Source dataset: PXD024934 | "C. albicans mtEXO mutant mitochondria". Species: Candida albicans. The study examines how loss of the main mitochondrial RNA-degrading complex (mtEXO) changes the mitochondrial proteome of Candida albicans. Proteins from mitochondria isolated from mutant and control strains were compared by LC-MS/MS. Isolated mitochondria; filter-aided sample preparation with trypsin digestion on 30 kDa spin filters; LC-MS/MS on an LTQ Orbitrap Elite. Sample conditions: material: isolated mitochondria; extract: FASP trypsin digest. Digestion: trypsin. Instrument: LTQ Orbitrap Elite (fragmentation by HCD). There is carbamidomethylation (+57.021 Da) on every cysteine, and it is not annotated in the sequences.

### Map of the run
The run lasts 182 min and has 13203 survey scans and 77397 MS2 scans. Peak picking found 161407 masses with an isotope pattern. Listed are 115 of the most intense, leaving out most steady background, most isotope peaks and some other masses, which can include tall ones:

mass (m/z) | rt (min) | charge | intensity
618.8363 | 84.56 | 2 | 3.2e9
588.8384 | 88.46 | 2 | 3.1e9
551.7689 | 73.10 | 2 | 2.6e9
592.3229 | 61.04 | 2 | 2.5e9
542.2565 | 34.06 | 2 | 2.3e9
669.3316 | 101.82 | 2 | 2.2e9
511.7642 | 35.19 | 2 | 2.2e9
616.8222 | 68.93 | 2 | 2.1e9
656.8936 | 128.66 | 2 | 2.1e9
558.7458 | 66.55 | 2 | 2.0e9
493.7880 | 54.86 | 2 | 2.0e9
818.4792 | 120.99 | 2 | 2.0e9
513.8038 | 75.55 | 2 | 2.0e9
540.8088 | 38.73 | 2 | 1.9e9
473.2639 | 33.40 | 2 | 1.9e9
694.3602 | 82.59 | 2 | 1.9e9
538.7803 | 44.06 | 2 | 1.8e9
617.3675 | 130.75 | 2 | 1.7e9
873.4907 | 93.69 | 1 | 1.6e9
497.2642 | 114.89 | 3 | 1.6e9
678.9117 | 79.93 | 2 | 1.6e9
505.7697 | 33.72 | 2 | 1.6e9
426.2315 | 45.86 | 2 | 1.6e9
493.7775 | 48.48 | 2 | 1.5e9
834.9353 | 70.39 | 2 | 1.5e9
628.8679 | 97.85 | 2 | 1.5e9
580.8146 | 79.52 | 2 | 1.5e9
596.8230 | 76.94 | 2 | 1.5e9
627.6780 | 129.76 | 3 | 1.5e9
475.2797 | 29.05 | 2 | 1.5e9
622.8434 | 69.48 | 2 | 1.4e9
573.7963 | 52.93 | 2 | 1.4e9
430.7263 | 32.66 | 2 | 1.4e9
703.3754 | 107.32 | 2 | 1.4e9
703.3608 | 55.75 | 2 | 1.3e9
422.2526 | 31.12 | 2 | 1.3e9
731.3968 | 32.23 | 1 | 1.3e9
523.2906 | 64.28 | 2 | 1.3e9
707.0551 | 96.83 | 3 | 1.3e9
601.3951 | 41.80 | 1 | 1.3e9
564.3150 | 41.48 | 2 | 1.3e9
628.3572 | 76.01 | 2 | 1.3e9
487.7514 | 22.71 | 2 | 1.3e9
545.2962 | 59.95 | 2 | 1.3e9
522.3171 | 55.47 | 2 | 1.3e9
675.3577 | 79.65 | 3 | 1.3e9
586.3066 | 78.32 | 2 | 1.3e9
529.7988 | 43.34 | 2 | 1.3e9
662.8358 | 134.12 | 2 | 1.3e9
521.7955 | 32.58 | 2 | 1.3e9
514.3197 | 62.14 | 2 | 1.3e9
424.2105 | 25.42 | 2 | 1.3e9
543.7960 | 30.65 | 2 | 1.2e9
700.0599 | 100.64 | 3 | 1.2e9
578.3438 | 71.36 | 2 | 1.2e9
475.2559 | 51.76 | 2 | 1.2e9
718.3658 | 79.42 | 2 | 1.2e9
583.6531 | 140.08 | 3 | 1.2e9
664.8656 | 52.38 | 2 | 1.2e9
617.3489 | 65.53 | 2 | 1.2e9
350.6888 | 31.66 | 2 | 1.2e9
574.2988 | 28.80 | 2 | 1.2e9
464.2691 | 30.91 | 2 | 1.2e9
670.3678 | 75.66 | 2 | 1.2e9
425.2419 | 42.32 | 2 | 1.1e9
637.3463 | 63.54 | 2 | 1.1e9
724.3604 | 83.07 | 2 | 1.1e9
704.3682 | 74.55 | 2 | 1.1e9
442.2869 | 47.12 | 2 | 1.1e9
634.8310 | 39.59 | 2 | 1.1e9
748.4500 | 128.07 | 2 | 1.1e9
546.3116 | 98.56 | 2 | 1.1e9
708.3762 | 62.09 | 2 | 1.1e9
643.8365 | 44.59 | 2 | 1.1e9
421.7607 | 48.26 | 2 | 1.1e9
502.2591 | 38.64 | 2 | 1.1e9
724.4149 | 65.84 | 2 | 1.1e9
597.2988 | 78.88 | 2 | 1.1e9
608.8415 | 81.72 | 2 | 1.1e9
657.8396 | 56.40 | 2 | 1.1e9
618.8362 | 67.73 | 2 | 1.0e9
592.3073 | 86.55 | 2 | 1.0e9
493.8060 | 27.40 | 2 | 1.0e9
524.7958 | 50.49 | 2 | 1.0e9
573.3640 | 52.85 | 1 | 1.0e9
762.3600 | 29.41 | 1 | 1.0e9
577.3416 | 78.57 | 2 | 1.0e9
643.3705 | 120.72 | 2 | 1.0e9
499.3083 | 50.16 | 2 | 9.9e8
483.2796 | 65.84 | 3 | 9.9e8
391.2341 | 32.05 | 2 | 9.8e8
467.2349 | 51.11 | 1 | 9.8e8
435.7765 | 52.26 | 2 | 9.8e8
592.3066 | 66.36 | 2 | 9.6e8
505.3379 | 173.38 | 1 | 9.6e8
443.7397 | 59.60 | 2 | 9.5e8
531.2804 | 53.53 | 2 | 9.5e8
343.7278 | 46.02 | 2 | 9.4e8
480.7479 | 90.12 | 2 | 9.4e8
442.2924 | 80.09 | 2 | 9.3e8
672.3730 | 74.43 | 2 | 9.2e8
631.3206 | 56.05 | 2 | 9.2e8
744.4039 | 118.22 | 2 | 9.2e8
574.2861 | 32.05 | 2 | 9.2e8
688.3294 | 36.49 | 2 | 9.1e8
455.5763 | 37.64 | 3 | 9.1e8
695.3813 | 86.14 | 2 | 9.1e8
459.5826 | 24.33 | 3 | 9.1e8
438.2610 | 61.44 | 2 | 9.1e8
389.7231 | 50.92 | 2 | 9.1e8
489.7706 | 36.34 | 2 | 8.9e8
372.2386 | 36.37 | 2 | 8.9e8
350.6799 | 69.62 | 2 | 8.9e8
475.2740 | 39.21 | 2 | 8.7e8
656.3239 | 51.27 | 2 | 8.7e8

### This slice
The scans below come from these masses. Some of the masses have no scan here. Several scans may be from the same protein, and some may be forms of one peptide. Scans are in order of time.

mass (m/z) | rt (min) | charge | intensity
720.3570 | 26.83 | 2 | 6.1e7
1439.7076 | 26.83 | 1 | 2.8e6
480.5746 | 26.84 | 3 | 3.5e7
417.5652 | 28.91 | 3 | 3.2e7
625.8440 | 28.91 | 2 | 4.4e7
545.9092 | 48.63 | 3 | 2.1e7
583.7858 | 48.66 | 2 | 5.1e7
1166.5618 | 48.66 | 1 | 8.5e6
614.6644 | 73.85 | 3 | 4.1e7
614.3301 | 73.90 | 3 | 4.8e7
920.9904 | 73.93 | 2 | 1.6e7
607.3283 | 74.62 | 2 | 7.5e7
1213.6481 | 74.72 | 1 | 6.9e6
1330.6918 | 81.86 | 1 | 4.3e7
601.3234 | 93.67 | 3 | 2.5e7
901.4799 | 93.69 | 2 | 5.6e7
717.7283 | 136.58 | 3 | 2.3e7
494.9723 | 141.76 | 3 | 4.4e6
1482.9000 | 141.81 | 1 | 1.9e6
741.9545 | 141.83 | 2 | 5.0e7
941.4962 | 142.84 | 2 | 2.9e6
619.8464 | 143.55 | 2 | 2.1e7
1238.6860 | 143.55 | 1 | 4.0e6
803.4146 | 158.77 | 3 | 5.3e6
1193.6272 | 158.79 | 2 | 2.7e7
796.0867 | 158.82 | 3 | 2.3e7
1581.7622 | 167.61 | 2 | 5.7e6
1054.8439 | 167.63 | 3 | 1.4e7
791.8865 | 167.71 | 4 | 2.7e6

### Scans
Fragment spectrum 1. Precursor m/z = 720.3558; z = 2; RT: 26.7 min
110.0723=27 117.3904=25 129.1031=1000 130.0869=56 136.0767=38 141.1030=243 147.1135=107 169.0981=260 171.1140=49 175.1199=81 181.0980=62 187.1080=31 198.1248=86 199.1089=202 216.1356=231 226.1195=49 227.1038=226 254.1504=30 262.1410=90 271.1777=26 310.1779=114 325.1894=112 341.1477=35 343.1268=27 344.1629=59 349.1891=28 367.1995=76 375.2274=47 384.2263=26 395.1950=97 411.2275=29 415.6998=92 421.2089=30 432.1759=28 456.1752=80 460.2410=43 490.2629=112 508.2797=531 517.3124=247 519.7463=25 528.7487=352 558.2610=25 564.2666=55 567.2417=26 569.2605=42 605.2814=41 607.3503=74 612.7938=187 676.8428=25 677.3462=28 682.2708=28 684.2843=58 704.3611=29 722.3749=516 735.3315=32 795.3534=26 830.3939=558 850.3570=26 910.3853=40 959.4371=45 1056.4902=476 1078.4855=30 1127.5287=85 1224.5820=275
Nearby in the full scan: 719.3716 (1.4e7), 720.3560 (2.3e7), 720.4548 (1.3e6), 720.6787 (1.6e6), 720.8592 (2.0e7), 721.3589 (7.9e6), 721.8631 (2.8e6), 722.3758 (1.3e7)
Peak annotations: 147.1135 -> y1, 262.1410 -> y2, 375.2274 -> y3, 605.2814 -> y5, 830.3939 -> y7, 415.6998 -> y7(2+), 959.4371 -> y8, 1056.4902 -> y9, 528.7487 -> y9(2+), 1127.5287 -> y10, 564.2666 -> y10(2+), 1224.5820 -> y11, 612.7938 -> y11(2+), 676.8428 -> y12(2+), 216.1356 -> b2, 384.2263 -> b4, 129.1031 -> y1-H2O, 130.0869 -> y1-NH3, 519.7463 -> y9-H2O(2+), 198.1248 -> b2-H2O, 199.1089 -> b2-NH3, 367.1995 -> b4-NH3, 141.1030 -> internal PA-CO, 169.0981 -> internal PA, 226.1195 -> internal PQ, 227.1038 -> internal PE, 341.1477 -> internal PQD, 395.1950 -> internal PAPE, 456.1752 -> internal PQDD, 567.2417 -> internal PEPQD, 569.2605 -> internal PQDDI, 682.2708 -> internal PEPQDD, 684.2843 -> internal PQDDID, 677.3462 -> y12(2+) iso1
Call: SKPAPEPQDDIDK
Confidence: almost certain, 99%
Other possibilities: n/a

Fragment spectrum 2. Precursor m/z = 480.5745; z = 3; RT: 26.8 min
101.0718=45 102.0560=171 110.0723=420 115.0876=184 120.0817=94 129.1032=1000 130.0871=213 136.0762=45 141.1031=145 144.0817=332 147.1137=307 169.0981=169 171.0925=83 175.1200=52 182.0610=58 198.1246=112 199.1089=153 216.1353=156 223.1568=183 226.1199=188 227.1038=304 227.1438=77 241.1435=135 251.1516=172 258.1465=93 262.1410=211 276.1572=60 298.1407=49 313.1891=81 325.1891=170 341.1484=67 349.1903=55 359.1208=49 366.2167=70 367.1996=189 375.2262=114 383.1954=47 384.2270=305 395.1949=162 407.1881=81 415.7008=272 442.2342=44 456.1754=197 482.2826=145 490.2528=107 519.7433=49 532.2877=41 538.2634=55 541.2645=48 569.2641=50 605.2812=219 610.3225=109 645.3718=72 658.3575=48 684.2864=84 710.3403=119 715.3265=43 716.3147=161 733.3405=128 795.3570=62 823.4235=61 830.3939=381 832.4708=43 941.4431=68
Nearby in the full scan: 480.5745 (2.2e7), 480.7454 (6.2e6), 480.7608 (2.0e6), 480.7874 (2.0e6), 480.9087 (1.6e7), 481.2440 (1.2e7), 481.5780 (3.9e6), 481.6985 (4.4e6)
Same neutral mass as scan 1, in a different charge state and at about the same time. Recurring here: that scan's b2, b4, y1, y2, y3, y5, y7 and y7(2+).
Peak annotations: 147.1137 -> y1, 262.1410 -> y2, 375.2262 -> y3, 490.2528 -> y4, 605.2812 -> y5, 733.3405 -> y6, 830.3939 -> y7, 415.7008 -> y7(2+), 216.1353 -> b2, 313.1891 -> b3, 384.2270 -> b4, 241.1435 -> b5(2+), 610.3225 -> b6, 129.1032 -> y1-H2O, 130.0871 -> y1-NH3, 715.3265 -> y6-H2O, 716.3147 -> y6-NH3, 407.1881 -> y7-NH3(2+), 519.7433 -> y9-H2O(2+), 198.1246 -> b2-H2O, 199.1089 -> b2-NH3, 366.2167 -> b4-H2O, 367.1996 -> b4-NH3, 298.1407 -> internal APE, 341.1484 -> internal PQD, 359.1208 -> internal QDD, 395.1949 -> internal PAPE, 456.1754 -> internal PQDD, 569.2641 -> internal PQDDI, 684.2864 -> internal PQDDID, 101.0718 -> imm(Q), 102.0560 -> imm(E)
Call: SKPAPEPQDDIDK
Confidence: almost certain, 99%
Other possibilities: n/a

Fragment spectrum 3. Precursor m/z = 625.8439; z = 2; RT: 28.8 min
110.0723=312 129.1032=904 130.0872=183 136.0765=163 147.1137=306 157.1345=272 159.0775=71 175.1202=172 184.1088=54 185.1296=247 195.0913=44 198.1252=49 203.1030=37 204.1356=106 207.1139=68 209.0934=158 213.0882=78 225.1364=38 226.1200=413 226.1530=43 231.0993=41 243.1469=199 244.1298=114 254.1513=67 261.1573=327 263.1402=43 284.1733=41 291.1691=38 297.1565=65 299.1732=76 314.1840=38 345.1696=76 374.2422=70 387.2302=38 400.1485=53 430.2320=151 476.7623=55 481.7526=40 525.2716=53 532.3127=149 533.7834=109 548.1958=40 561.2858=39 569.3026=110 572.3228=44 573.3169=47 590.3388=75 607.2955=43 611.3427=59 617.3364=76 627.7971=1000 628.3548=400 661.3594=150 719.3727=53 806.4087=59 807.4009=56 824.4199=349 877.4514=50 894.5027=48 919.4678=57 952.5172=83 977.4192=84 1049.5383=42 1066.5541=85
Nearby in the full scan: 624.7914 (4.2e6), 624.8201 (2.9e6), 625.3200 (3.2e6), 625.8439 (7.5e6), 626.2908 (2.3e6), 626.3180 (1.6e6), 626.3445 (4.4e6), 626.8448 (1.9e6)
Peak annotations: 147.1137 -> y1, 261.1573 -> y2, 374.2422 -> y3, 532.3127 -> y5, 661.3594 -> y6, 824.4199 -> y7, 952.5172 -> y8, 476.7623 -> y8(2+), 1066.5541 -> y9, 533.7834 -> y9(2+), 569.3026 -> y10(2+), 185.1296 -> b2, 299.1732 -> b3, 590.3388 -> b5, 719.3727 -> b6, 877.4514 -> b8, 129.1032 -> y1-H2O, 130.0872 -> y1-NH3, 243.1469 -> y2-H2O, 244.1298 -> y2-NH3, 806.4087 -> y7-H2O, 807.4009 -> y7-NH3, 1049.5383 -> y9-NH3, 525.2716 -> y9-NH3(2+), 572.3228 -> b5-H2O, 157.1345 -> a2, 617.3364 -> p-NH3(2+), 314.1840 -> internal ANK, 136.0765 -> imm(Y)
Call: LANKYEGTLNK
Confidence: almost certain, 99%
Other possibilities: n/a

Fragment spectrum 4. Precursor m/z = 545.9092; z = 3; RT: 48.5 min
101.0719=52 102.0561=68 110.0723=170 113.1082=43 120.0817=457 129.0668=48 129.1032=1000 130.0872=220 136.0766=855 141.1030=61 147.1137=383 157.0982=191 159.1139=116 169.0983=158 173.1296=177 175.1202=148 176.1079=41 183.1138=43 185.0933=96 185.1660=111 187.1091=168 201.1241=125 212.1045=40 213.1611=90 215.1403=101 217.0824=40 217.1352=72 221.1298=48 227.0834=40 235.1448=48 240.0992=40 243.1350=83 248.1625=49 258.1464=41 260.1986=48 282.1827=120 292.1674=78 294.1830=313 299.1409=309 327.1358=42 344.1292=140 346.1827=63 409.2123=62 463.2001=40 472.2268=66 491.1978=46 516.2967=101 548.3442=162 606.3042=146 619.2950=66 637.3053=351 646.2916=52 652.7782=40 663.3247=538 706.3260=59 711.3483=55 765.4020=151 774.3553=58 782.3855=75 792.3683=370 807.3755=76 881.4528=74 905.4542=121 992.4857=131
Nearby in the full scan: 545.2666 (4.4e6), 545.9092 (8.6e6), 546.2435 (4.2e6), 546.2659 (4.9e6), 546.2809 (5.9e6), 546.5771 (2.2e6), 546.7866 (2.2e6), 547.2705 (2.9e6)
Peak annotations: 147.1137 -> y1, 652.7782 -> y11(2+), 185.0933 -> b2, 129.1032 -> y1-H2O, 130.0872 -> y1-NH3, 258.1464 -> y2-H2O, 157.0982 -> a2, 102.0561 -> imm(E), 110.0723 -> imm(H), 120.0817 -> imm(F)
Call: SPFTDFNNNHDAEK
Confidence: about even, 60%
Other possibilities: n/a

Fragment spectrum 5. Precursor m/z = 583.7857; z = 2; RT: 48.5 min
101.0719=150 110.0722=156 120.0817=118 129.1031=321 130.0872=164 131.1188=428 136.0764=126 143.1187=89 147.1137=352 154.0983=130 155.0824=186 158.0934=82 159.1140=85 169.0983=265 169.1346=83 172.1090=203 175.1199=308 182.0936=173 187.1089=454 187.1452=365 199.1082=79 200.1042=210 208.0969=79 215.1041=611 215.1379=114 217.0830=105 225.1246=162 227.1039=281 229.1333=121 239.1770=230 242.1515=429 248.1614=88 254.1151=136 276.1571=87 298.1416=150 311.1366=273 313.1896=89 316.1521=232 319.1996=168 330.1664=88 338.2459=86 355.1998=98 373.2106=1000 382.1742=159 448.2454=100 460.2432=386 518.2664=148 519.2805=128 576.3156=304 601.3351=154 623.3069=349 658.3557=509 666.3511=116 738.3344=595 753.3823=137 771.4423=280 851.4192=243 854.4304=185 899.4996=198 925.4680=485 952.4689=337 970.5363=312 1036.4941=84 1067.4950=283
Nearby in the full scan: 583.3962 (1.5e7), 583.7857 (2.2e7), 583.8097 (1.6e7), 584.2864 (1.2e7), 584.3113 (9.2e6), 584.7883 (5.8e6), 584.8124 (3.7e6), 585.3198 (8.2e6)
Peak annotations: 147.1137 -> y1, 276.1571 -> y2, 373.2106 -> y3, 460.2432 -> y4, 623.3069 -> y5, 738.3344 -> y6, 851.4192 -> y7, 952.4689 -> y8, 1067.4950 -> y9, 215.1041 -> b2, 316.1521 -> b3, 129.1031 -> y1-H2O, 130.0872 -> y1-NH3, 355.1998 -> y3-H2O, 298.1416 -> b3-H2O, 187.1089 -> a2, 330.1664 -> internal DTL, 136.0764 -> imm(Y)
Call: VDTLDYSPEK
Confidence: almost certain, 99%
Other possibilities: n/a
Apparently also in the isolation window: IQATSFAEATK (2+), giving 242.1515 -> b2, 248.1614 -> y2, 313.1896 -> b3, 319.1996 -> y3, 448.2454 -> y4, 519.2805 -> y5, 666.3511 -> y6, 753.3823 -> y7, 854.4304 -> y8, 925.4680 -> y9

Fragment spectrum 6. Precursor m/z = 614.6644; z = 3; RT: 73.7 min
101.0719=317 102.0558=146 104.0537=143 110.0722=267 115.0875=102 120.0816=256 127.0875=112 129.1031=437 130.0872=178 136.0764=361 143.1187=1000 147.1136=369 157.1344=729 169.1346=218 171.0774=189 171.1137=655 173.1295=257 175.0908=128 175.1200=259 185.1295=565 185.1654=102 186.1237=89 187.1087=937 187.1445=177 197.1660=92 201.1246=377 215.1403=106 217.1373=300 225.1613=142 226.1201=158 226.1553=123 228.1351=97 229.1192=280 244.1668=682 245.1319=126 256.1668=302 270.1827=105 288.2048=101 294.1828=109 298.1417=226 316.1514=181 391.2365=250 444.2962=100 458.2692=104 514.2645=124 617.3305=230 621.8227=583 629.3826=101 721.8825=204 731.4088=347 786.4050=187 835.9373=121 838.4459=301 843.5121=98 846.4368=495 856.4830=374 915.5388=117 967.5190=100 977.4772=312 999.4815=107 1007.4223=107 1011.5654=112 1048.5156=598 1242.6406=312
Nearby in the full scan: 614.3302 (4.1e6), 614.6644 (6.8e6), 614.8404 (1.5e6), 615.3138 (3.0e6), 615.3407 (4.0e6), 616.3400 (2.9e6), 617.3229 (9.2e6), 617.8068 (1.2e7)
Peak annotations: 147.1136 -> y1, 244.1668 -> y2, 915.5388 -> y8, 458.2692 -> y8(2+), 1242.6406 -> y11, 621.8227 -> y11(2+), 721.8825 -> y13(2+), 786.4050 -> y14(2+), 835.9373 -> y15(2+), 171.1137 -> b2, 270.1827 -> b3, 129.1031 -> y1-H2O, 130.0872 -> y1-NH3, 226.1553 -> y2-H2O, 143.1187 -> a2, 298.1417 -> internal VES-H2O, 316.1514 -> internal VES, 102.0558 -> imm(E)
Call: AVVESLPDDLRTETAPK selected as M+1
Confidence: highly likely, 90%
Other possibilities: n/a

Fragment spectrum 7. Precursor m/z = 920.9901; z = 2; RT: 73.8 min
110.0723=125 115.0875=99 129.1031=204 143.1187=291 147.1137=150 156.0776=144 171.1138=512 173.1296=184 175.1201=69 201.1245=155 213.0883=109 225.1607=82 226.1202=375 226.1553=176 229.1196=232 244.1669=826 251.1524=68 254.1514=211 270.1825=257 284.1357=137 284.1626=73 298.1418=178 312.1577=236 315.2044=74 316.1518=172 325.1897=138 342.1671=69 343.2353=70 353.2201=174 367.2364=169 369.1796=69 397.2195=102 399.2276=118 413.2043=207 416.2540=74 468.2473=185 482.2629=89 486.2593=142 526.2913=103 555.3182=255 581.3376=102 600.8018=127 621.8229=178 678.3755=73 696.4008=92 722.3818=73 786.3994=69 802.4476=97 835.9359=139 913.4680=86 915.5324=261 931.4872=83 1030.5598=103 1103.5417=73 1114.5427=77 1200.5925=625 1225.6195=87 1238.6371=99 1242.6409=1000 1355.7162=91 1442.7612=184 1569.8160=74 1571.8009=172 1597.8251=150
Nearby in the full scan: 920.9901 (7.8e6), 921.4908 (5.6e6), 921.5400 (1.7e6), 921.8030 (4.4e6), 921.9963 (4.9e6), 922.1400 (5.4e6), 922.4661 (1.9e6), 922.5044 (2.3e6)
Peak annotations: 147.1137 -> y1, 244.1669 -> y2, 315.2044 -> y3, 416.2540 -> y4, 802.4476 -> y7, 915.5324 -> y8, 1030.5598 -> y9, 1242.6409 -> y11, 621.8229 -> y11(2+), 1355.7162 -> y12, 1442.7612 -> y13, 1571.8009 -> y14, 786.3994 -> y14(2+), 835.9359 -> y15(2+), 171.1138 -> b2, 270.1825 -> b3, 399.2276 -> b4, 486.2593 -> b5, 696.4008 -> b7, 1597.8251 -> b15, 129.1031 -> y1-H2O, 226.1553 -> y2-H2O, 1225.6195 -> y11-NH3, 468.2473 -> b5-H2O, 581.3376 -> b6-H2O, 143.1187 -> a2, 1569.8160 -> a15, 173.1296 -> internal SL-CO, 201.1245 -> internal SL, 213.0883 -> internal PD, 229.1196 -> internal VE, 298.1418 -> internal VES-H2O, 316.1518 -> internal VES, 413.2043 -> internal SLPD
Call: AVVESLPDDLRTETAPK
Confidence: almost certain, 99%
Other possibilities: n/a

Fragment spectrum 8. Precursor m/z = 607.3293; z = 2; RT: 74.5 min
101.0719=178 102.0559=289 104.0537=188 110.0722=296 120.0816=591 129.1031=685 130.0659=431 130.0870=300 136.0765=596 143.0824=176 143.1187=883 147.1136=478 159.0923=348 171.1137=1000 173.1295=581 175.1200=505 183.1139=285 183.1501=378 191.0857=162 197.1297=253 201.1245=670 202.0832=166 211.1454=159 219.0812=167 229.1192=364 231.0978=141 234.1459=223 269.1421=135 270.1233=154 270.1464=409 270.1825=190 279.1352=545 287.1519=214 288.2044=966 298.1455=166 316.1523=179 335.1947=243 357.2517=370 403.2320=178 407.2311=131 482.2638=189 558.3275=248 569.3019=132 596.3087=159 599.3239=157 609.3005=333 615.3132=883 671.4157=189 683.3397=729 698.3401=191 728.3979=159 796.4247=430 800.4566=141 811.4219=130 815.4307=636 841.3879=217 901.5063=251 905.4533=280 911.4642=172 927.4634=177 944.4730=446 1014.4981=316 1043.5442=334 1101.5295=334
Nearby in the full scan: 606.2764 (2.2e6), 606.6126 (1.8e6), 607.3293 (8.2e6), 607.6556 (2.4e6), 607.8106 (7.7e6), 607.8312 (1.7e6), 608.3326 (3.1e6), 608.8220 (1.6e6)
Relative to scan 7, the neutral mass is about 627.32 Da lighter. Shared peaks include that scan's b2 and b3. Shifted by that mass: that scan's y7 to 175.1200 (y1 here), y8 to 288.2044 (y2 here), y9 to 403.2320 (y3 here), y11 to 615.3132 (y5 here), y12 to 728.3979 (y6 here).
Peak annotations: 175.1200 -> y1, 288.2044 -> y2, 403.2320 -> y3, 615.3132 -> y5, 728.3979 -> y6, 815.4307 -> y7, 944.4730 -> y8, 1043.5442 -> y9, 171.1137 -> b2, 270.1825 -> b3, 811.4219 -> b8, 143.1187 -> a2, 316.1523 -> internal VES, 102.0559 -> imm(E)
Call: AVVESLPDDLR
Confidence: almost certain, 99%
Other possibilities: n/a
Apparently also in the isolation window: ISSMISNFTSK (2+), giving 147.1136 -> y1, 201.1245 -> b2, 234.1459 -> y2, 335.1947 -> y3, 482.2638 -> y4, 596.3087 -> y5, 683.3397 -> y6, 796.4247 -> y7, 927.4634 -> y8, 1014.4981 -> y9, 1101.5295 -> y10

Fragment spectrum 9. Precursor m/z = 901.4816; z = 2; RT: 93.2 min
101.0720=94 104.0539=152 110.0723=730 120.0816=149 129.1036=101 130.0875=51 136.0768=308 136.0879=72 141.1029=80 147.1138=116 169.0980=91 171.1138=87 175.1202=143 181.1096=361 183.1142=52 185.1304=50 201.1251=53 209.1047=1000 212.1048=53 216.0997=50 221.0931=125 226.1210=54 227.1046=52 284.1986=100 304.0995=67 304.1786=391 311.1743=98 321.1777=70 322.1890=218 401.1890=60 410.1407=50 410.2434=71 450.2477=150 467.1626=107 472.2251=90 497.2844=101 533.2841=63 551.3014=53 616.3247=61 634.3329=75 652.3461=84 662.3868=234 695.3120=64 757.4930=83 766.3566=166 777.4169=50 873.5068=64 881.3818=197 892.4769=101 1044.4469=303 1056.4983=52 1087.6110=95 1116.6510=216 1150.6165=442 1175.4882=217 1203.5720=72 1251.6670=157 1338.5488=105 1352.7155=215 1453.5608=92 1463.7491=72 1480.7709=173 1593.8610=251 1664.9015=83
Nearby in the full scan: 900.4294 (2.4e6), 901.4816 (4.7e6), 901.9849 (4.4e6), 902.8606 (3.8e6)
Peak annotations: 175.1202 -> y1, 662.3868 -> y6, 777.4169 -> y7, 1150.6165 -> y10, 1251.6670 -> y11, 1352.7155 -> y12, 1480.7709 -> y13, 1593.8610 -> y14, 1664.9015 -> y15, 209.1047 -> b2, 322.1890 -> b3, 450.2477 -> b4, 551.3014 -> b5, 652.3461 -> b6, 1463.7491 -> y13-NH3, 304.1786 -> b3-H2O, 533.2841 -> b5-H2O, 634.3329 -> b6-H2O, 181.1096 -> a2, 892.4769 -> p-H2O(2+), 183.1142 -> internal SL-H2O, 185.1304 -> internal AL, 201.1251 -> internal SL, 101.0720 -> imm(Q), 110.0723 -> imm(H), 136.0768 -> imm(Y)
Call: HALQTTPLYDSLLSSR
Confidence: almost certain, 99%
Other possibilities: n/a

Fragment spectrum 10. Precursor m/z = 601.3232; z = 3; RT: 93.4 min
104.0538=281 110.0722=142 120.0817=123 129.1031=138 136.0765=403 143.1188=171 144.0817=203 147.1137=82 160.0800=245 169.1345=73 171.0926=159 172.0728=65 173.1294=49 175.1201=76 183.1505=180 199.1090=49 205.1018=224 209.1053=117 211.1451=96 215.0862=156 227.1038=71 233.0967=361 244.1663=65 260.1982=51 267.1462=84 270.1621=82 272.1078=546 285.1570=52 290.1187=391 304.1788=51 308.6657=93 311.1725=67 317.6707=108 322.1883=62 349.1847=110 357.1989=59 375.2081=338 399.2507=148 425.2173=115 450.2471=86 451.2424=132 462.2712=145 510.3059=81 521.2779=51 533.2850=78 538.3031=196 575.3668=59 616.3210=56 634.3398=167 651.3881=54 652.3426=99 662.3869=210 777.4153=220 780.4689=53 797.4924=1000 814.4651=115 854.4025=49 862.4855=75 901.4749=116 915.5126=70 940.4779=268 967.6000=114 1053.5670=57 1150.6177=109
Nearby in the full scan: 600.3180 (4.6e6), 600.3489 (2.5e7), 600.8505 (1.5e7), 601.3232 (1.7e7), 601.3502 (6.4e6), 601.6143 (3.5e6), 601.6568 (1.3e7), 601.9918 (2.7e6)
The same neutral mass as scan 9, at another charge and at about the same time. Shared peaks include scan 9's b2, b3, b4, b6, y1, y6, y7 and y10.
Peak annotations: 175.1201 -> y1, 349.1847 -> y3, 462.2712 -> y4, 662.3869 -> y6, 777.4153 -> y7, 940.4779 -> y8, 1053.5670 -> y9, 1150.6177 -> y10, 209.1053 -> b2, 322.1883 -> b3, 450.2471 -> b4, 652.3426 -> b6, 375.2081 -> b7(2+), 862.4855 -> b8, 304.1788 -> b3-H2O, 533.2850 -> b5-H2O, 267.1462 -> b5-H2O(2+), 634.3398 -> b6-H2O, 317.6707 -> b6-H2O(2+), 110.0722 -> imm(H), 136.0765 -> imm(Y)
Call: HALQTTPLYDSLLSSR
Confidence: almost certain, 99%
Other possibilities: n/a

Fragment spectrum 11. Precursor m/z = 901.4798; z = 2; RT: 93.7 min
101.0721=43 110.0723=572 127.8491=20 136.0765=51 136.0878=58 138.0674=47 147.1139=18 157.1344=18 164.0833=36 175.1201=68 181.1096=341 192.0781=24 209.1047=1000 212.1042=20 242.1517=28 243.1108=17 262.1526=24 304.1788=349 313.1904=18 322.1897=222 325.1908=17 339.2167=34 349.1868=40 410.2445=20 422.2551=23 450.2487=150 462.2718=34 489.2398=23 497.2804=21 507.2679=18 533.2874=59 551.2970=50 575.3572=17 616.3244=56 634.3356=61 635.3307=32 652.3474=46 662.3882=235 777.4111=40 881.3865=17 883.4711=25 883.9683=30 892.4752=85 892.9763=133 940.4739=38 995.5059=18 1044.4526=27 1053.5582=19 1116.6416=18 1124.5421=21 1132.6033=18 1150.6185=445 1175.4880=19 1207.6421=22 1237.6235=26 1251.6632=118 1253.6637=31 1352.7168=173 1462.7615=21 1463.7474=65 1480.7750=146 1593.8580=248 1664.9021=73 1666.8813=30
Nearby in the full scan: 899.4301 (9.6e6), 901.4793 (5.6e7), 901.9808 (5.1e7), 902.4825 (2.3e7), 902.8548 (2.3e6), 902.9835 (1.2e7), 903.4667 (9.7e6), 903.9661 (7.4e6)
Same neutral mass as scan 10, in a different charge state and at about the same time. Shared peaks include scan 10's y1, y3, y4, y6, y7, y8, y9 and y10.
Peak annotations: 175.1201 -> y1, 262.1526 -> y2, 349.1868 -> y3, 462.2718 -> y4, 575.3572 -> y5, 662.3882 -> y6, 777.4111 -> y7, 940.4739 -> y8, 1053.5582 -> y9, 1150.6185 -> y10, 1251.6632 -> y11, 1352.7168 -> y12, 1480.7750 -> y13, 1593.8580 -> y14, 1664.9021 -> y15, 209.1047 -> b2, 322.1897 -> b3, 450.2487 -> b4, 551.2970 -> b5, 652.3474 -> b6, 1132.6033 -> y10-H2O, 1462.7615 -> y13-H2O, 1463.7474 -> y13-NH3, 304.1788 -> b3-H2O, 533.2874 -> b5-H2O, 634.3356 -> b6-H2O, 181.1096 -> a2, 422.2551 -> a4, 892.4752 -> p-H2O(2+), 892.9763 -> p-NH3(2+), 242.1517 -> internal LQ, 313.1904 -> internal ALQ, 489.2398 -> internal PLYD, 101.0721 -> imm(Q), 110.0723 -> imm(H), 136.0765 -> imm(Y)
Call: HALQTTPLYDSLLSSR
Confidence: almost certain, 99%
Other possibilities: n/a

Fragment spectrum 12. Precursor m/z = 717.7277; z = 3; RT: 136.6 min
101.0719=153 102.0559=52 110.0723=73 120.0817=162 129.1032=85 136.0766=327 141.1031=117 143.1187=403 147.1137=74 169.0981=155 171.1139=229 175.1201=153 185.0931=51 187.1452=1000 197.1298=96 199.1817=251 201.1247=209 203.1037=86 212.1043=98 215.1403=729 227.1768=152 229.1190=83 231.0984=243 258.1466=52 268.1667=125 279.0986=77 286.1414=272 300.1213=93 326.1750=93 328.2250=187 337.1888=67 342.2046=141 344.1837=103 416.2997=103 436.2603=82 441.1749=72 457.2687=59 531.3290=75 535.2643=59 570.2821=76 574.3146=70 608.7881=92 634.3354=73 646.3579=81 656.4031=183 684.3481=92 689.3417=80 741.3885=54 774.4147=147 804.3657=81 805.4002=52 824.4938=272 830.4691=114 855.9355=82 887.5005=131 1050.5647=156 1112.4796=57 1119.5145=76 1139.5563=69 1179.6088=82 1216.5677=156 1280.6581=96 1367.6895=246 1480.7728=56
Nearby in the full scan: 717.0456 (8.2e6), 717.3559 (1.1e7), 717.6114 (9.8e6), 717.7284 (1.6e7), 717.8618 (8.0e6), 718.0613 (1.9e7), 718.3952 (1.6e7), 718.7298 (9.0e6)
Peak annotations: 175.1201 -> y1, 416.2997 -> y3, 531.3290 -> y4, 646.3579 -> y5, 774.4147 -> y6, 887.5005 -> y7, 1050.5647 -> y8, 1179.6088 -> y9, 1280.6581 -> y10, 1367.6895 -> y11, 684.3481 -> y11(2+), 1480.7728 -> y12, 855.9355 -> y14(2+), 215.1403 -> b2, 328.2250 -> b3, 197.1298 -> b2-H2O, 187.1452 -> a2, 199.1817 -> internal LL-CO, 201.1247 -> internal IS, 203.1037 -> internal TE-CO, 227.1768 -> internal LL, 231.0984 -> internal TE, 326.1750 -> internal LTE-H2O, 344.1837 -> internal LTE, 457.2687 -> internal LLTE, 101.0719 -> imm(Q), 102.0559 -> imm(E), 136.0766 -> imm(Y)
Call: TLLLTEISTEYLQDDKLR
Confidence: almost certain, 99%
Other possibilities: n/a
Apparently also in the isolation window: GLDIPNVSHVINYDLPSDIDDYVHR (4+), giving 171.1139 -> b2, 286.1414 -> b3, 574.3146 -> y4, 689.3417 -> y5, 804.3657 -> y6, 1119.5145 -> y9, 1216.5677 -> y10

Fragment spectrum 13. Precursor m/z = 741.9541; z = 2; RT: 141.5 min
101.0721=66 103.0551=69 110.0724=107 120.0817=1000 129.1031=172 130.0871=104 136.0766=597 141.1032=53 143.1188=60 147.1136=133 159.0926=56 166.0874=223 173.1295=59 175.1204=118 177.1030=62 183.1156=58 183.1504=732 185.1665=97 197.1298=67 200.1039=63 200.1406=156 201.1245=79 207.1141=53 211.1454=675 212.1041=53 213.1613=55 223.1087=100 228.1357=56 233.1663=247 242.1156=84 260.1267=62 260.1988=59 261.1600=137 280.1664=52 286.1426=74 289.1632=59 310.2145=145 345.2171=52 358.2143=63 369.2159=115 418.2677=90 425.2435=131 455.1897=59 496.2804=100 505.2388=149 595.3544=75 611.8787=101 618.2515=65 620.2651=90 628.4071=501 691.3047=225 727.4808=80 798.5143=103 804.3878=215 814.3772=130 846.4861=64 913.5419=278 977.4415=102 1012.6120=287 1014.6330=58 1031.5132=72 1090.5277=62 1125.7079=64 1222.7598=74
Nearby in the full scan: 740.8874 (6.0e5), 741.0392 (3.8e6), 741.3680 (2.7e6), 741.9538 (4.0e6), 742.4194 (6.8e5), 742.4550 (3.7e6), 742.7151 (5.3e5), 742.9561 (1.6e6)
Peak annotations: 147.1136 -> y1, 260.1988 -> y2, 418.2677 -> y4, 628.4071 -> y6, 727.4808 -> y7, 798.5143 -> y8, 913.5419 -> y9, 1012.6120 -> y10, 1125.7079 -> y11, 1222.7598 -> y12, 611.8787 -> y12(2+), 261.1600 -> b2, 358.2143 -> b3, 129.1031 -> y1-H2O, 130.0871 -> y1-NH3, 233.1663 -> a2, 286.1426 -> internal VDA, 310.2145 -> internal PLV, 369.2159 -> internal PISA, 425.2435 -> internal PLVD, 496.2804 -> internal PLVDA, 120.0817 -> imm(F)
Call: FLPLVDAVPISAIK
Confidence: almost certain, 99%
Other possibilities: n/a

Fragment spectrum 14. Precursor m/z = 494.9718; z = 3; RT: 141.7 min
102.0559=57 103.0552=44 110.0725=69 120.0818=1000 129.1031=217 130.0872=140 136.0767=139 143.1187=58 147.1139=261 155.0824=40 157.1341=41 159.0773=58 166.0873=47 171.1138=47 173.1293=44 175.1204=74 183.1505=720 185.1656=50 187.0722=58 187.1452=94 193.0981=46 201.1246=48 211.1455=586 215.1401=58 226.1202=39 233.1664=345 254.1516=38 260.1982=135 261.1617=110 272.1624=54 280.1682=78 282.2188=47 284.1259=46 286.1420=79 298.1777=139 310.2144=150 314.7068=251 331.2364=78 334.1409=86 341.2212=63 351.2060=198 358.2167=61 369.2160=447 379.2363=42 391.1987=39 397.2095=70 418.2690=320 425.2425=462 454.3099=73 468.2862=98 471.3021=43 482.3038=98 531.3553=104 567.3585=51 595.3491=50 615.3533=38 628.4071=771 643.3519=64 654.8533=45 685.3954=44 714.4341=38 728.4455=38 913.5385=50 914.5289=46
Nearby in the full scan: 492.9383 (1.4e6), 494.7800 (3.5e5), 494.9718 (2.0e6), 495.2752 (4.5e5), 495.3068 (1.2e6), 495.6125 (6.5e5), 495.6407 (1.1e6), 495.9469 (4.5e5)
Same neutral mass as scan 13, in a different charge state and at about the same time. The peaks in common include scan 13's b2, b3, y1, y2, y4, y6 and y9.
Peak annotations: 147.1139 -> y1, 260.1982 -> y2, 331.2364 -> y3, 418.2690 -> y4, 531.3553 -> y5, 628.4071 -> y6, 314.7068 -> y6(2+), 913.5385 -> y9, 261.1617 -> b2, 358.2167 -> b3, 471.3021 -> b4, 685.3954 -> b6, 129.1031 -> y1-H2O, 130.0872 -> y1-NH3, 201.1246 -> y4-NH3(2+), 233.1664 -> a2, 143.1187 -> internal AV-CO, 159.0773 -> internal SA, 171.1138 -> internal AV, 183.1505 -> internal LP-CO, 187.0722 -> internal DA, 211.1455 -> internal LP, 254.1516 -> internal ISA-H2O, 272.1624 -> internal ISA, 280.1682 -> internal PIS-H2O, 286.1420 -> internal VDA, 298.1777 -> internal PIS, 310.2144 -> internal PLV, 369.2160 -> internal PISA, 425.2425 -> internal PLVD, 482.3038 -> internal PISAI, 595.3491 -> internal PLVDAV, 120.0818 -> imm(F)
Call: FLPLVDAVPISAIK
Confidence: almost certain, 99%
Other possibilities: n/a

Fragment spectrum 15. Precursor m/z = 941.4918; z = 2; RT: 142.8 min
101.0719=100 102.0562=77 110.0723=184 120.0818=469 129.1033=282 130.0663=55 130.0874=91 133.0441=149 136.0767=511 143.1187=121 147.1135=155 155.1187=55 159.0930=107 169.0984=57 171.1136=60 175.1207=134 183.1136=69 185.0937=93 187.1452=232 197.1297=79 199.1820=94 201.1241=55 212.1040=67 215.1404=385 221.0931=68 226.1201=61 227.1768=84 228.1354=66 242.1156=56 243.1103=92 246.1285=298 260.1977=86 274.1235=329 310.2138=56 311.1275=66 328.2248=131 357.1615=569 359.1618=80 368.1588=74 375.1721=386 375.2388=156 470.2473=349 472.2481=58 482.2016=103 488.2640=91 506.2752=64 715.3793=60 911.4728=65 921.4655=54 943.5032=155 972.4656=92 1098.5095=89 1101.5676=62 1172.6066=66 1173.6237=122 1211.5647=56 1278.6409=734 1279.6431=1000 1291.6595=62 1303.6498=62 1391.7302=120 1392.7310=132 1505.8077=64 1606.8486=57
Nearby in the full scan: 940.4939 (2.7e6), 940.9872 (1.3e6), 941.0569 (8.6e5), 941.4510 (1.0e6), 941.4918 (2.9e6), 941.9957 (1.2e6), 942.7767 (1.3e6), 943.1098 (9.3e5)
Against scan 12, this peptide measures about 269.19 Da lighter. Shared peaks include that scan's b2 and b3. Shifted by that mass: scan 12's y11 to 1098.5095 (y9 here), y12 to 1211.5647 (y10 here).
Peak annotations: 147.1135 -> y1, 1098.5095 -> y9, 1211.5647 -> y10, 215.1404 -> b2, 328.2248 -> b3, 1505.8077 -> b13, 129.1033 -> y1-H2O, 130.0874 -> y1-NH3, 359.1618 -> y3-H2O, 197.1297 -> b2-H2O, 310.2138 -> b3-H2O, 187.1452 -> a2, 101.0719 -> imm(Q), 102.0562 -> imm(E), 136.0767 -> imm(Y)
Call: TLLLTEISTEYLQDDK
Confidence: highly likely, 90%
Other possibilities: n/a

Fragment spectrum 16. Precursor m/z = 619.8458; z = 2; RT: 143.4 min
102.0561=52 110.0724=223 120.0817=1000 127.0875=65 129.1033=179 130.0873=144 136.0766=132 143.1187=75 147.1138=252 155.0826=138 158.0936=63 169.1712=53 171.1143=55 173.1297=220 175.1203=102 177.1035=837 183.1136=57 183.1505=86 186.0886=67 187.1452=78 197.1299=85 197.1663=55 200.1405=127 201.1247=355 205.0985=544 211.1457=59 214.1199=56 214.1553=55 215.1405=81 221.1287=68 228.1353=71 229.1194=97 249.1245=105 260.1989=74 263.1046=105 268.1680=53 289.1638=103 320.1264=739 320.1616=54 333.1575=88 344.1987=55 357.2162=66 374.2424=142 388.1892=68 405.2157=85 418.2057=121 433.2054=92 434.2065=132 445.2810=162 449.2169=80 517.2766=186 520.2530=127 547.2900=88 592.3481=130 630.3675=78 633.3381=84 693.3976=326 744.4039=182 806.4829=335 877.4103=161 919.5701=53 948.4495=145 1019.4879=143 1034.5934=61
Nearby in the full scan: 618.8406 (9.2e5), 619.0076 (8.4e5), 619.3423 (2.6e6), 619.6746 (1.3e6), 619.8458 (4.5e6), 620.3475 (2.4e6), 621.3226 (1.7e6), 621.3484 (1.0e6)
Peak annotations: 147.1138 -> y1, 260.1989 -> y2, 374.2424 -> y3, 445.2810 -> y4, 592.3481 -> y5, 693.3976 -> y6, 806.4829 -> y7, 919.5701 -> y8, 1034.5934 -> y9, 205.0985 -> b2, 320.1264 -> b3, 129.1033 -> y1-H2O, 130.0873 -> y1-NH3, 357.2162 -> y3-NH3, 177.1035 -> a2, 158.0936 -> internal AN-CO, 186.0886 -> internal AN, 187.1452 -> internal LT-CO, 197.1299 -> internal LT-H2O, 200.1405 -> internal NI-CO, 201.1247 -> internal DI-CO, 215.1405 -> internal LT, 221.1287 -> internal TF-CO, 228.1353 -> internal NI, 229.1194 -> internal DI, 249.1245 -> internal TF, 263.1046 -> internal FD, 320.1616 -> internal TFA, 333.1575 -> internal FAN, 434.2065 -> internal TFAN, 120.0817 -> imm(F)
Call: GFDILTFANIK
Confidence: almost certain, 99%
Other possibilities: n/a

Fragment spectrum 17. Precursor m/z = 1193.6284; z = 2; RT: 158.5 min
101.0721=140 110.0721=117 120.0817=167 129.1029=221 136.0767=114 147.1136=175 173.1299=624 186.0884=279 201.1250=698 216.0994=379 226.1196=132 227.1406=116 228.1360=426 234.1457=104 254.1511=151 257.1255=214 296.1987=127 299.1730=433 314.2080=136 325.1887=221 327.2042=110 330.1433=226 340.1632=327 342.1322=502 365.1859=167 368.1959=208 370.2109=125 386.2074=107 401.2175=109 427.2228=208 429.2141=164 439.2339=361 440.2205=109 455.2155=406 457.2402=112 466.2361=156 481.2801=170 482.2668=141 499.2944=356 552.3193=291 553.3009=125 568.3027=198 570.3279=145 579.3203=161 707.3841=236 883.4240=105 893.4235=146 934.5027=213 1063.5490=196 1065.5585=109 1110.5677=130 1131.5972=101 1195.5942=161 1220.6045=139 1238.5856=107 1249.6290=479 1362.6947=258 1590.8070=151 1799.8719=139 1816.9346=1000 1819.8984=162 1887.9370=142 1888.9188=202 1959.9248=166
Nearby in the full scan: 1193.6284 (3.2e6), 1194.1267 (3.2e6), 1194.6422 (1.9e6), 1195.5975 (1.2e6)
Peak annotations: 147.1136 -> y1, 365.1859 -> y3, 466.2361 -> y4, 579.3203 -> y5, 707.3841 -> y6, 934.5027 -> y8, 1063.5490 -> y9, 1249.6290 -> y10, 1362.6947 -> y11, 1590.8070 -> y13, 1816.9346 -> y15, 1887.9370 -> y16, 201.1250 -> b2, 314.2080 -> b3, 499.2944 -> b5, 570.3279 -> b6, 129.1029 -> y1-H2O, 1799.8719 -> y15-NH3, 296.1987 -> b3-H2O, 481.2801 -> b5-H2O, 482.2668 -> b5-NH3, 552.3193 -> b6-H2O, 553.3009 -> b6-NH3, 893.4235 -> b9-H2O, 173.1299 -> a2, 186.0884 -> internal NA, 228.1360 -> internal IN, 257.1255 -> internal NAA, 299.1730 -> internal INA, 327.2042 -> internal VIN, 342.1322 -> internal PED, 370.2109 -> internal INAA, 429.2141 -> internal IWE, 455.2155 -> internal PEDI, 568.3027 -> internal PEDII, 101.0721 -> imm(Q)
Call: TVINAAPEDIIWENLQLTSMK
Confidence: almost certain, 99%
Other possibilities: n/a

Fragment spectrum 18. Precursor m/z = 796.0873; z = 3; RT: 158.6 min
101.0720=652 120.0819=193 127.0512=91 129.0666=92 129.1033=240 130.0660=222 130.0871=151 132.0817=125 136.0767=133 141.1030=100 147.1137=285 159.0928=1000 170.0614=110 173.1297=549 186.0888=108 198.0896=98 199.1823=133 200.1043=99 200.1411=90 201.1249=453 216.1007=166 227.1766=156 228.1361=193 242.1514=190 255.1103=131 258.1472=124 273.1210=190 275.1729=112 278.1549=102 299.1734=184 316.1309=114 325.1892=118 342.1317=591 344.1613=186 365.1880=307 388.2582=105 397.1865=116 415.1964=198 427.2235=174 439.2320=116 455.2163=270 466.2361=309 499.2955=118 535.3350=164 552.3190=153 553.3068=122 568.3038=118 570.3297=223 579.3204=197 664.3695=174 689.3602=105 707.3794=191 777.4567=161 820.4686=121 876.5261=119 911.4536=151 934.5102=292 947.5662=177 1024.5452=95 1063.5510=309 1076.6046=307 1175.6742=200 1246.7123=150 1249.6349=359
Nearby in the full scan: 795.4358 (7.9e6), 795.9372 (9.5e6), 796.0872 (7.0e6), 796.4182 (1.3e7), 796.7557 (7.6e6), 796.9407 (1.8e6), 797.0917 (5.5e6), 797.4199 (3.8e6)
The same neutral mass as scan 17, at another charge and at about the same time. Shared peaks include scan 17's y1, y3, y4, y5, y6, y8, y9 and y10.
Peak annotations: 147.1137 -> y1, 278.1549 -> y2, 365.1880 -> y3, 466.2361 -> y4, 579.3204 -> y5, 707.3794 -> y6, 820.4686 -> y7, 934.5102 -> y8, 1063.5510 -> y9, 1249.6349 -> y10, 201.1249 -> b2, 499.2955 -> b5, 570.3297 -> b6, 911.4536 -> b9, 1024.5452 -> b10, 129.1033 -> y1-H2O, 130.0871 -> y1-NH3, 552.3190 -> b6-H2O, 553.3068 -> b6-NH3, 173.1297 -> a2, 186.0888 -> internal NA, 199.1823 -> internal II-CO, 200.1411 -> internal IN-CO, 227.1766 -> internal II, 228.1361 -> internal IN, 242.1514 -> internal LQ, 299.1734 -> internal INA, 316.1309 -> internal WE, 342.1317 -> internal PED, 455.2163 -> internal PEDI, 568.3038 -> internal PEDII, 101.0720 -> imm(Q), 159.0928 -> imm(W)
Call: TVINAAPEDIIWENLQLTSMK
Confidence: almost certain, 99%
Other possibilities: n/a
Apparently also in the isolation window: GSQAAVEAVIEFLQK (2+), giving 273.1210 -> b3, 275.1729 -> y2, 344.1613 -> b4, 388.2582 -> y3, 415.1964 -> b5, 664.3695 -> y5, 777.4567 -> y6, 876.5261 -> y7, 947.5662 -> y8, 1076.6046 -> y9, 1175.6742 -> y10, 1246.7123 -> y11

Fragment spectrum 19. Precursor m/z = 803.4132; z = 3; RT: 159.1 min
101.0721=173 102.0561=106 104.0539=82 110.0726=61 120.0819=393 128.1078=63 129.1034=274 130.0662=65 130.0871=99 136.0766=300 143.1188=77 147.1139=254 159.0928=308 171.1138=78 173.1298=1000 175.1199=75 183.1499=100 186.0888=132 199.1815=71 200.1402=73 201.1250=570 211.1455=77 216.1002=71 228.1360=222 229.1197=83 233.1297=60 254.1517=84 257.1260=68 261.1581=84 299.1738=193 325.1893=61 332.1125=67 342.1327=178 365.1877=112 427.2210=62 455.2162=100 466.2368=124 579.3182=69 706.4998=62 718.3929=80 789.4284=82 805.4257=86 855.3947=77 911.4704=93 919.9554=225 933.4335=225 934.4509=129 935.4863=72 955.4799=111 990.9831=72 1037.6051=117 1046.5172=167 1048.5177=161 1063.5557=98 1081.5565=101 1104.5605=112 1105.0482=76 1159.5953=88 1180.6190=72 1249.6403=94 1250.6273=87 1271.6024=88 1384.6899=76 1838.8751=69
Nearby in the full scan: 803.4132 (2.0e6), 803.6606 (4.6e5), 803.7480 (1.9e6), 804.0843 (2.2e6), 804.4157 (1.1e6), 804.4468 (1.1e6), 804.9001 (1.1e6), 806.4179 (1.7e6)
Against scan 17, this peptide measures about 21.98 Da heavier. Shared peaks include scan 17's b2, y1, y3, y4, y5, y9 and y10. Shifted by that mass: that scan's y15 to 1838.8751.
Peak annotations: 147.1139 -> y1, 365.1877 -> y3, 466.2368 -> y4, 579.3182 -> y5, 1063.5557 -> y9, 1249.6403 -> y10, 1838.8751 -> y15, 919.9554 -> y15(2+), 955.4799 -> y16(2+), 990.9831 -> y17(2+), 1104.5605 -> y19(2+), 201.1250 -> b2, 933.4335 -> b9, 1046.5172 -> b10, 1159.5953 -> b11, 129.1034 -> y1-H2O, 130.0871 -> y1-NH3, 173.1298 -> a2, 186.0888 -> internal NA, 200.1402 -> internal IN-CO, 228.1360 -> internal IN, 229.1197 -> internal DI, 257.1260 -> internal NAA, 299.1738 -> internal INA, 101.0721 -> imm(Q), 102.0561 -> imm(E), 104.0539 -> imm(M), 159.0928 -> imm(W)
Call: TVINAAPEDIIWENLQLTSMK, carrying a sodium ion in place of a proton (+21.982 Da) at an undetermined site
Confidence: highly likely, 90%
Other possibilities: n/a

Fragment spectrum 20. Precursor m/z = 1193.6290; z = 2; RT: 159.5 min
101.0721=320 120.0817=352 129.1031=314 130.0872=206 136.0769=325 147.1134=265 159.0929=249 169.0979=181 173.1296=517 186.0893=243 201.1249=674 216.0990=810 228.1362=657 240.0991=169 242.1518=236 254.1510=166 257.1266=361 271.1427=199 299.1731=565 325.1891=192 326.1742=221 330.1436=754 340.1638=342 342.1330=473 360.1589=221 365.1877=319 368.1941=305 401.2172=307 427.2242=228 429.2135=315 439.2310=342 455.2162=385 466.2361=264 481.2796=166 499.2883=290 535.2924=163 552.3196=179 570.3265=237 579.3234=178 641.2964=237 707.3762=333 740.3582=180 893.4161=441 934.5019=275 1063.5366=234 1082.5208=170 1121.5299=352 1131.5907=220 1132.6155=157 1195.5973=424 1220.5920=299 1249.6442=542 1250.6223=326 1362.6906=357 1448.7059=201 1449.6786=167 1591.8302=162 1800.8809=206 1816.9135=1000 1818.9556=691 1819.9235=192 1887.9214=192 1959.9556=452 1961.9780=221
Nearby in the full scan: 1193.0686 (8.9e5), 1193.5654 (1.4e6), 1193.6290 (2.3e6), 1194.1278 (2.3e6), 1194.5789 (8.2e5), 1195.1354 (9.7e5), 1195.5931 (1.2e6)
The same precursor as scan 17. Shared peaks include that scan's y5, y6, y8, y9, y10, y11, y15 and y16.
Peak annotations: 147.1134 -> y1, 365.1877 -> y3, 466.2361 -> y4, 579.3234 -> y5, 707.3762 -> y6, 934.5019 -> y8, 1063.5366 -> y9, 1249.6442 -> y10, 1362.6906 -> y11, 1816.9135 -> y15, 1887.9214 -> y16, 201.1249 -> b2, 499.2883 -> b5, 570.3265 -> b6, 129.1031 -> y1-H2O, 130.0872 -> y1-NH3, 481.2796 -> b5-H2O, 552.3196 -> b6-H2O, 173.1296 -> a2, 257.1266 -> internal NAA, 299.1731 -> internal INA, 342.1330 -> internal PED, 429.2135 -> internal IWE, 455.2162 -> internal PEDI, 101.0721 -> imm(Q), 159.0929 -> imm(W)
Call: TVINAAPEDIIWENLQLTSMK
Confidence: almost certain, 99%
Other possibilities: n/a

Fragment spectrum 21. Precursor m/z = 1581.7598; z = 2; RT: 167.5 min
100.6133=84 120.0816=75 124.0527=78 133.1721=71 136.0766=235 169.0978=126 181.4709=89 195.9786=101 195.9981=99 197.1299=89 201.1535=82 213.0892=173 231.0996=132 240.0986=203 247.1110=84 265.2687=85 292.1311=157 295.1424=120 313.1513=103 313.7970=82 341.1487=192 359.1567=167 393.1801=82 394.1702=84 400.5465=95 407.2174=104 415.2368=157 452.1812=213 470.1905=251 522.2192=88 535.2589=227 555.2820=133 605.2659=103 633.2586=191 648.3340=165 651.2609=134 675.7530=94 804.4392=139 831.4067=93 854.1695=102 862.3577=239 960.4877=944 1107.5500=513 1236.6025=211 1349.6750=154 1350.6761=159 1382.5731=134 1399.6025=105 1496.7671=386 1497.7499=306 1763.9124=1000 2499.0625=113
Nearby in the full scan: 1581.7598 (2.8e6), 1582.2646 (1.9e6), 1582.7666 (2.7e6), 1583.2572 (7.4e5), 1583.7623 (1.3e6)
Peak annotations: 535.2589 -> y4, 648.3340 -> y5, 960.4877 -> y8, 1107.5500 -> y9, 1236.6025 -> y10, 1349.6750 -> y11, 1496.7671 -> y12, 1763.9124 -> y15, 359.1567 -> b3, 651.2609 -> b5, 1399.6025 -> b11, 240.0986 -> b2-H2O, 341.1487 -> b3-H2O, 470.1905 -> b4-H2O, 633.2586 -> b5-H2O, 862.3577 -> b7-H2O, 1382.5731 -> b11-NH3, 169.0978 -> internal PA, 213.0892 -> internal TE-H2O, 231.0996 -> internal TE, 292.1311 -> internal YQ, 295.1424 -> internal PSQ-H2O, 313.1513 -> internal PSQ, 393.1801 -> internal YQT, 415.2368 -> internal PAVF, 522.2192 -> internal QTEY, 555.2820 -> internal PSQLE, 120.0816 -> imm(F), 136.0766 -> imm(Y), 1350.6761 -> y11 iso1
Call: EQTEYQTYDQLPAVFIEFPSQLEMQK
Confidence: highly likely, 90%
Other possibilities: n/a

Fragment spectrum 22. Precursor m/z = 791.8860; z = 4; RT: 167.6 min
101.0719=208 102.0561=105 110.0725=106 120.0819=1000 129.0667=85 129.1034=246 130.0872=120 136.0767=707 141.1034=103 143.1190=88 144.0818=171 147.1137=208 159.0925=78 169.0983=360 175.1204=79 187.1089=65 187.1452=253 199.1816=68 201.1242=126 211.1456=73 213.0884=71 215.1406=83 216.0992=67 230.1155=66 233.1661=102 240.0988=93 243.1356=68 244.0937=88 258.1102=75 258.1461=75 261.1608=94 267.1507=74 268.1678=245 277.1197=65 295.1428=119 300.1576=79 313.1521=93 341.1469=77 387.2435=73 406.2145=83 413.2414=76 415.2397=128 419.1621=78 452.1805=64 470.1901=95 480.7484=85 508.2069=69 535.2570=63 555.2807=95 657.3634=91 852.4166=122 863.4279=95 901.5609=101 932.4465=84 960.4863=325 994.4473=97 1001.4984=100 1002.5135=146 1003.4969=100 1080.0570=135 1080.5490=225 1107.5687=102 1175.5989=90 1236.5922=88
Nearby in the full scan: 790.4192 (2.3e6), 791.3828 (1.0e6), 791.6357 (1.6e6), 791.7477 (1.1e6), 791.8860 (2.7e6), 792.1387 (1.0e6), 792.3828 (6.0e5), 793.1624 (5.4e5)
Peak annotations: 147.1137 -> y1, 406.2145 -> y3, 535.2570 -> y4, 863.4279 -> y7, 960.4863 -> y8, 480.7484 -> y8(2+), 1107.5687 -> y9, 1236.5922 -> y10, 258.1102 -> b2, 129.1034 -> y1-H2O, 130.0872 -> y1-NH3, 258.1461 -> y2-NH3, 240.0988 -> b2-H2O, 341.1469 -> b3-H2O, 470.1901 -> b4-H2O, 102.0561 -> a1, 230.1155 -> a2, 268.1678 -> internal PAV, 295.1428 -> internal PSQ-H2O, 313.1521 -> internal PSQ, 415.2397 -> internal PAVF, 508.2069 -> internal QTYD, 555.2807 -> internal PSQLE, 657.3634 -> internal PAVFIE, 101.0719 -> imm(Q), 120.0819 -> imm(F), 136.0767 -> imm(Y)
Call: EQTEYQTYDQLPAVFIEFPSQLEMQK selected as M+2
Confidence: highly likely, 90%
Other possibilities: n/a

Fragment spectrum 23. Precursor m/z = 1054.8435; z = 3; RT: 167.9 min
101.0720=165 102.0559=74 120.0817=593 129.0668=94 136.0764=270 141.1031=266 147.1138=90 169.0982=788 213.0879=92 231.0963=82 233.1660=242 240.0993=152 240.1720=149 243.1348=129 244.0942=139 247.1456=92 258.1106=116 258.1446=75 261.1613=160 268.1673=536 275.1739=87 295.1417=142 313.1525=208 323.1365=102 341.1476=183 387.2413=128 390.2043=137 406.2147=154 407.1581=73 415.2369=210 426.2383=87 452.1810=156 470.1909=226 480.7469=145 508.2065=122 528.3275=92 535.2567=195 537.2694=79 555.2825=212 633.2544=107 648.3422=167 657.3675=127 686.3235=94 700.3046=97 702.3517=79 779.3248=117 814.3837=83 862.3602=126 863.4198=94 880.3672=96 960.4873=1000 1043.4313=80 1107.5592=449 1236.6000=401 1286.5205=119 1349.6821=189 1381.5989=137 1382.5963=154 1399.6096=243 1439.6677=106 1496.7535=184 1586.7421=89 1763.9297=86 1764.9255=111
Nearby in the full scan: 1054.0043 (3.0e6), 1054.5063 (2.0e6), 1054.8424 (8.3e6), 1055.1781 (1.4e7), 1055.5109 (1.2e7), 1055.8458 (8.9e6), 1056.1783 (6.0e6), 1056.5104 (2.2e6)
The same neutral mass as scan 21, in a different charge state and at about the same time. Recurring here: scan 21's y4, y5, y8, y9, y10, y11, y12 and y15.
Peak annotations: 147.1138 -> y1, 275.1739 -> y2, 406.2147 -> y3, 535.2567 -> y4, 648.3422 -> y5, 960.4873 -> y8, 480.7469 -> y8(2+), 1107.5592 -> y9, 1236.6000 -> y10, 1349.6821 -> y11, 1496.7535 -> y12, 1763.9297 -> y15, 258.1106 -> b2, 779.3248 -> b6, 880.3672 -> b7, 1043.4313 -> b8, 1286.5205 -> b10, 1399.6096 -> b11, 258.1446 -> y2-NH3, 240.0993 -> b2-H2O, 341.1476 -> b3-H2O, 470.1909 -> b4-H2O, 633.2544 -> b5-H2O, 862.3602 -> b7-H2O, 1381.5989 -> b11-H2O, 102.0559 -> a1, 141.1031 -> internal PA-CO, 169.0982 -> internal PA, 233.1660 -> internal FI-CO, 243.1348 -> internal IE, 244.0942 -> internal DQ, 247.1456 -> internal VF, 261.1613 -> internal FI, 268.1673 -> internal PAV, 295.1417 -> internal PSQ-H2O, 313.1525 -> internal PSQ, 390.2043 -> internal FIE, 407.1581 -> internal YDQ, 415.2369 -> internal PAVF, 426.2383 -> internal PSQL, 508.2065 -> internal QTYD, 555.2825 -> internal PSQLE, 657.3675 -> internal PAVFIE, 686.3235 -> internal PSQLEM, 101.0720 -> imm(Q), 120.0817 -> imm(F), 136.0764 -> imm(Y), 1382.5963 -> b11-H2O iso1, 1764.9255 -> y15 iso1
Call: EQTEYQTYDQLPAVFIEFPSQLEMQK
Confidence: almost certain, 99%
Other possibilities: n/a

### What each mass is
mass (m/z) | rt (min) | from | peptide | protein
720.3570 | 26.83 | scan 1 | SKPAPEPQDDIDK | DUF221-domain-containing protein (A0A8H6F2Z4)
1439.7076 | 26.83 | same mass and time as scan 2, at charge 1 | SKPAPEPQDDIDK | DUF221-domain-containing protein (A0A8H6F2Z4)
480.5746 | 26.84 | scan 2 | SKPAPEPQDDIDK | DUF221-domain-containing protein (A0A8H6F2Z4)
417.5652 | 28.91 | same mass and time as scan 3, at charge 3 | LANKYEGTLNK | DUF221-domain-containing protein (A0A8H6F2Z4)
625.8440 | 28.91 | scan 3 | LANKYEGTLNK | DUF221-domain-containing protein (A0A8H6F2Z4)
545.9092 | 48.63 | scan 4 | SPFTDFNNNHDAEK (uncertain) | a variant or close relative of DUF221-domain-containing protein (A0A8H6F2Z4), if the peptide is right
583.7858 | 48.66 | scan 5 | VDTLDYSPEK | a variant or close relative of DUF221-domain-containing protein (A0A8H6F2Z4)
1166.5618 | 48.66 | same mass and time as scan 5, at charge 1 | VDTLDYSPEK | a variant or close relative of DUF221-domain-containing protein (A0A8H6F2Z4)
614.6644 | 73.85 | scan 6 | AVVESLPDDLRTETAPK selected as M+1 | DUF221-domain-containing protein (A0A8H6F2Z4)
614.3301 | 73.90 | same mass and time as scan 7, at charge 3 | AVVESLPDDLRTETAPK | DUF221-domain-containing protein (A0A8H6F2Z4)
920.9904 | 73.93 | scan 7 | AVVESLPDDLRTETAPK | DUF221-domain-containing protein (A0A8H6F2Z4)
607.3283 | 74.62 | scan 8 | AVVESLPDDLR | DUF221-domain-containing protein (A0A8H6F2Z4)
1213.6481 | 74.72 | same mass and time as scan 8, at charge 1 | AVVESLPDDLR | DUF221-domain-containing protein (A0A8H6F2Z4)
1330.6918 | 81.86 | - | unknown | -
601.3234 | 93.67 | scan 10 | HALQTTPLYDSLLSSR | DUF221-domain-containing protein (A0A8H6F2Z4)
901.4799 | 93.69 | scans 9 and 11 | HALQTTPLYDSLLSSR | DUF221-domain-containing protein (A0A8H6F2Z4)
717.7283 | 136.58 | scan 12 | TLLLTEISTEYLQDDKLR | DUF221-domain-containing protein (A0A8H6F2Z4)
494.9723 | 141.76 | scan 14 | FLPLVDAVPISAIK | DUF221-domain-containing protein (A0A8H6F2Z4)
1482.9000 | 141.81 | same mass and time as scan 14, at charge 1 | FLPLVDAVPISAIK | DUF221-domain-containing protein (A0A8H6F2Z4)
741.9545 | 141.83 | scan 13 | FLPLVDAVPISAIK | DUF221-domain-containing protein (A0A8H6F2Z4)
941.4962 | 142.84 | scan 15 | TLLLTEISTEYLQDDK | DUF221-domain-containing protein (A0A8H6F2Z4)
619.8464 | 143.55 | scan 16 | GFDILTFANIK | DUF221-domain-containing protein (A0A8H6F2Z4)
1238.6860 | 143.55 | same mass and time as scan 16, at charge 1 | GFDILTFANIK | DUF221-domain-containing protein (A0A8H6F2Z4)
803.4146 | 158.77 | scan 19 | TVINAAPEDIIWENLQLTSMK with a sodium ion in place of a proton (+21.982 Da); the site is not settled | DUF221-domain-containing protein (A0A8H6F2Z4)
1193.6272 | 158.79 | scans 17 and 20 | TVINAAPEDIIWENLQLTSMK | DUF221-domain-containing protein (A0A8H6F2Z4)
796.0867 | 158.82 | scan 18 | TVINAAPEDIIWENLQLTSMK | DUF221-domain-containing protein (A0A8H6F2Z4)
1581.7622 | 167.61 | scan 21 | EQTEYQTYDQLPAVFIEFPSQLEMQK | DUF221-domain-containing protein (A0A8H6F2Z4)
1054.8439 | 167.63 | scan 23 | EQTEYQTYDQLPAVFIEFPSQLEMQK | DUF221-domain-containing protein (A0A8H6F2Z4)
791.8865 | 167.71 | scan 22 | EQTEYQTYDQLPAVFIEFPSQLEMQK selected as M+2 | DUF221-domain-containing protein (A0A8H6F2Z4)

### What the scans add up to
- Scans 1, 2, 3, 5, 6, 7, 8, 9, 10, 11, 12, 13, 14, 15, 16, 17, 18, 19, 20, 21, 22 and 23: 12 peptides of DUF221-domain-containing protein (FOB64_005384, A0A8H6F2Z4) or of its close relatives. Scan 4 may belong here too.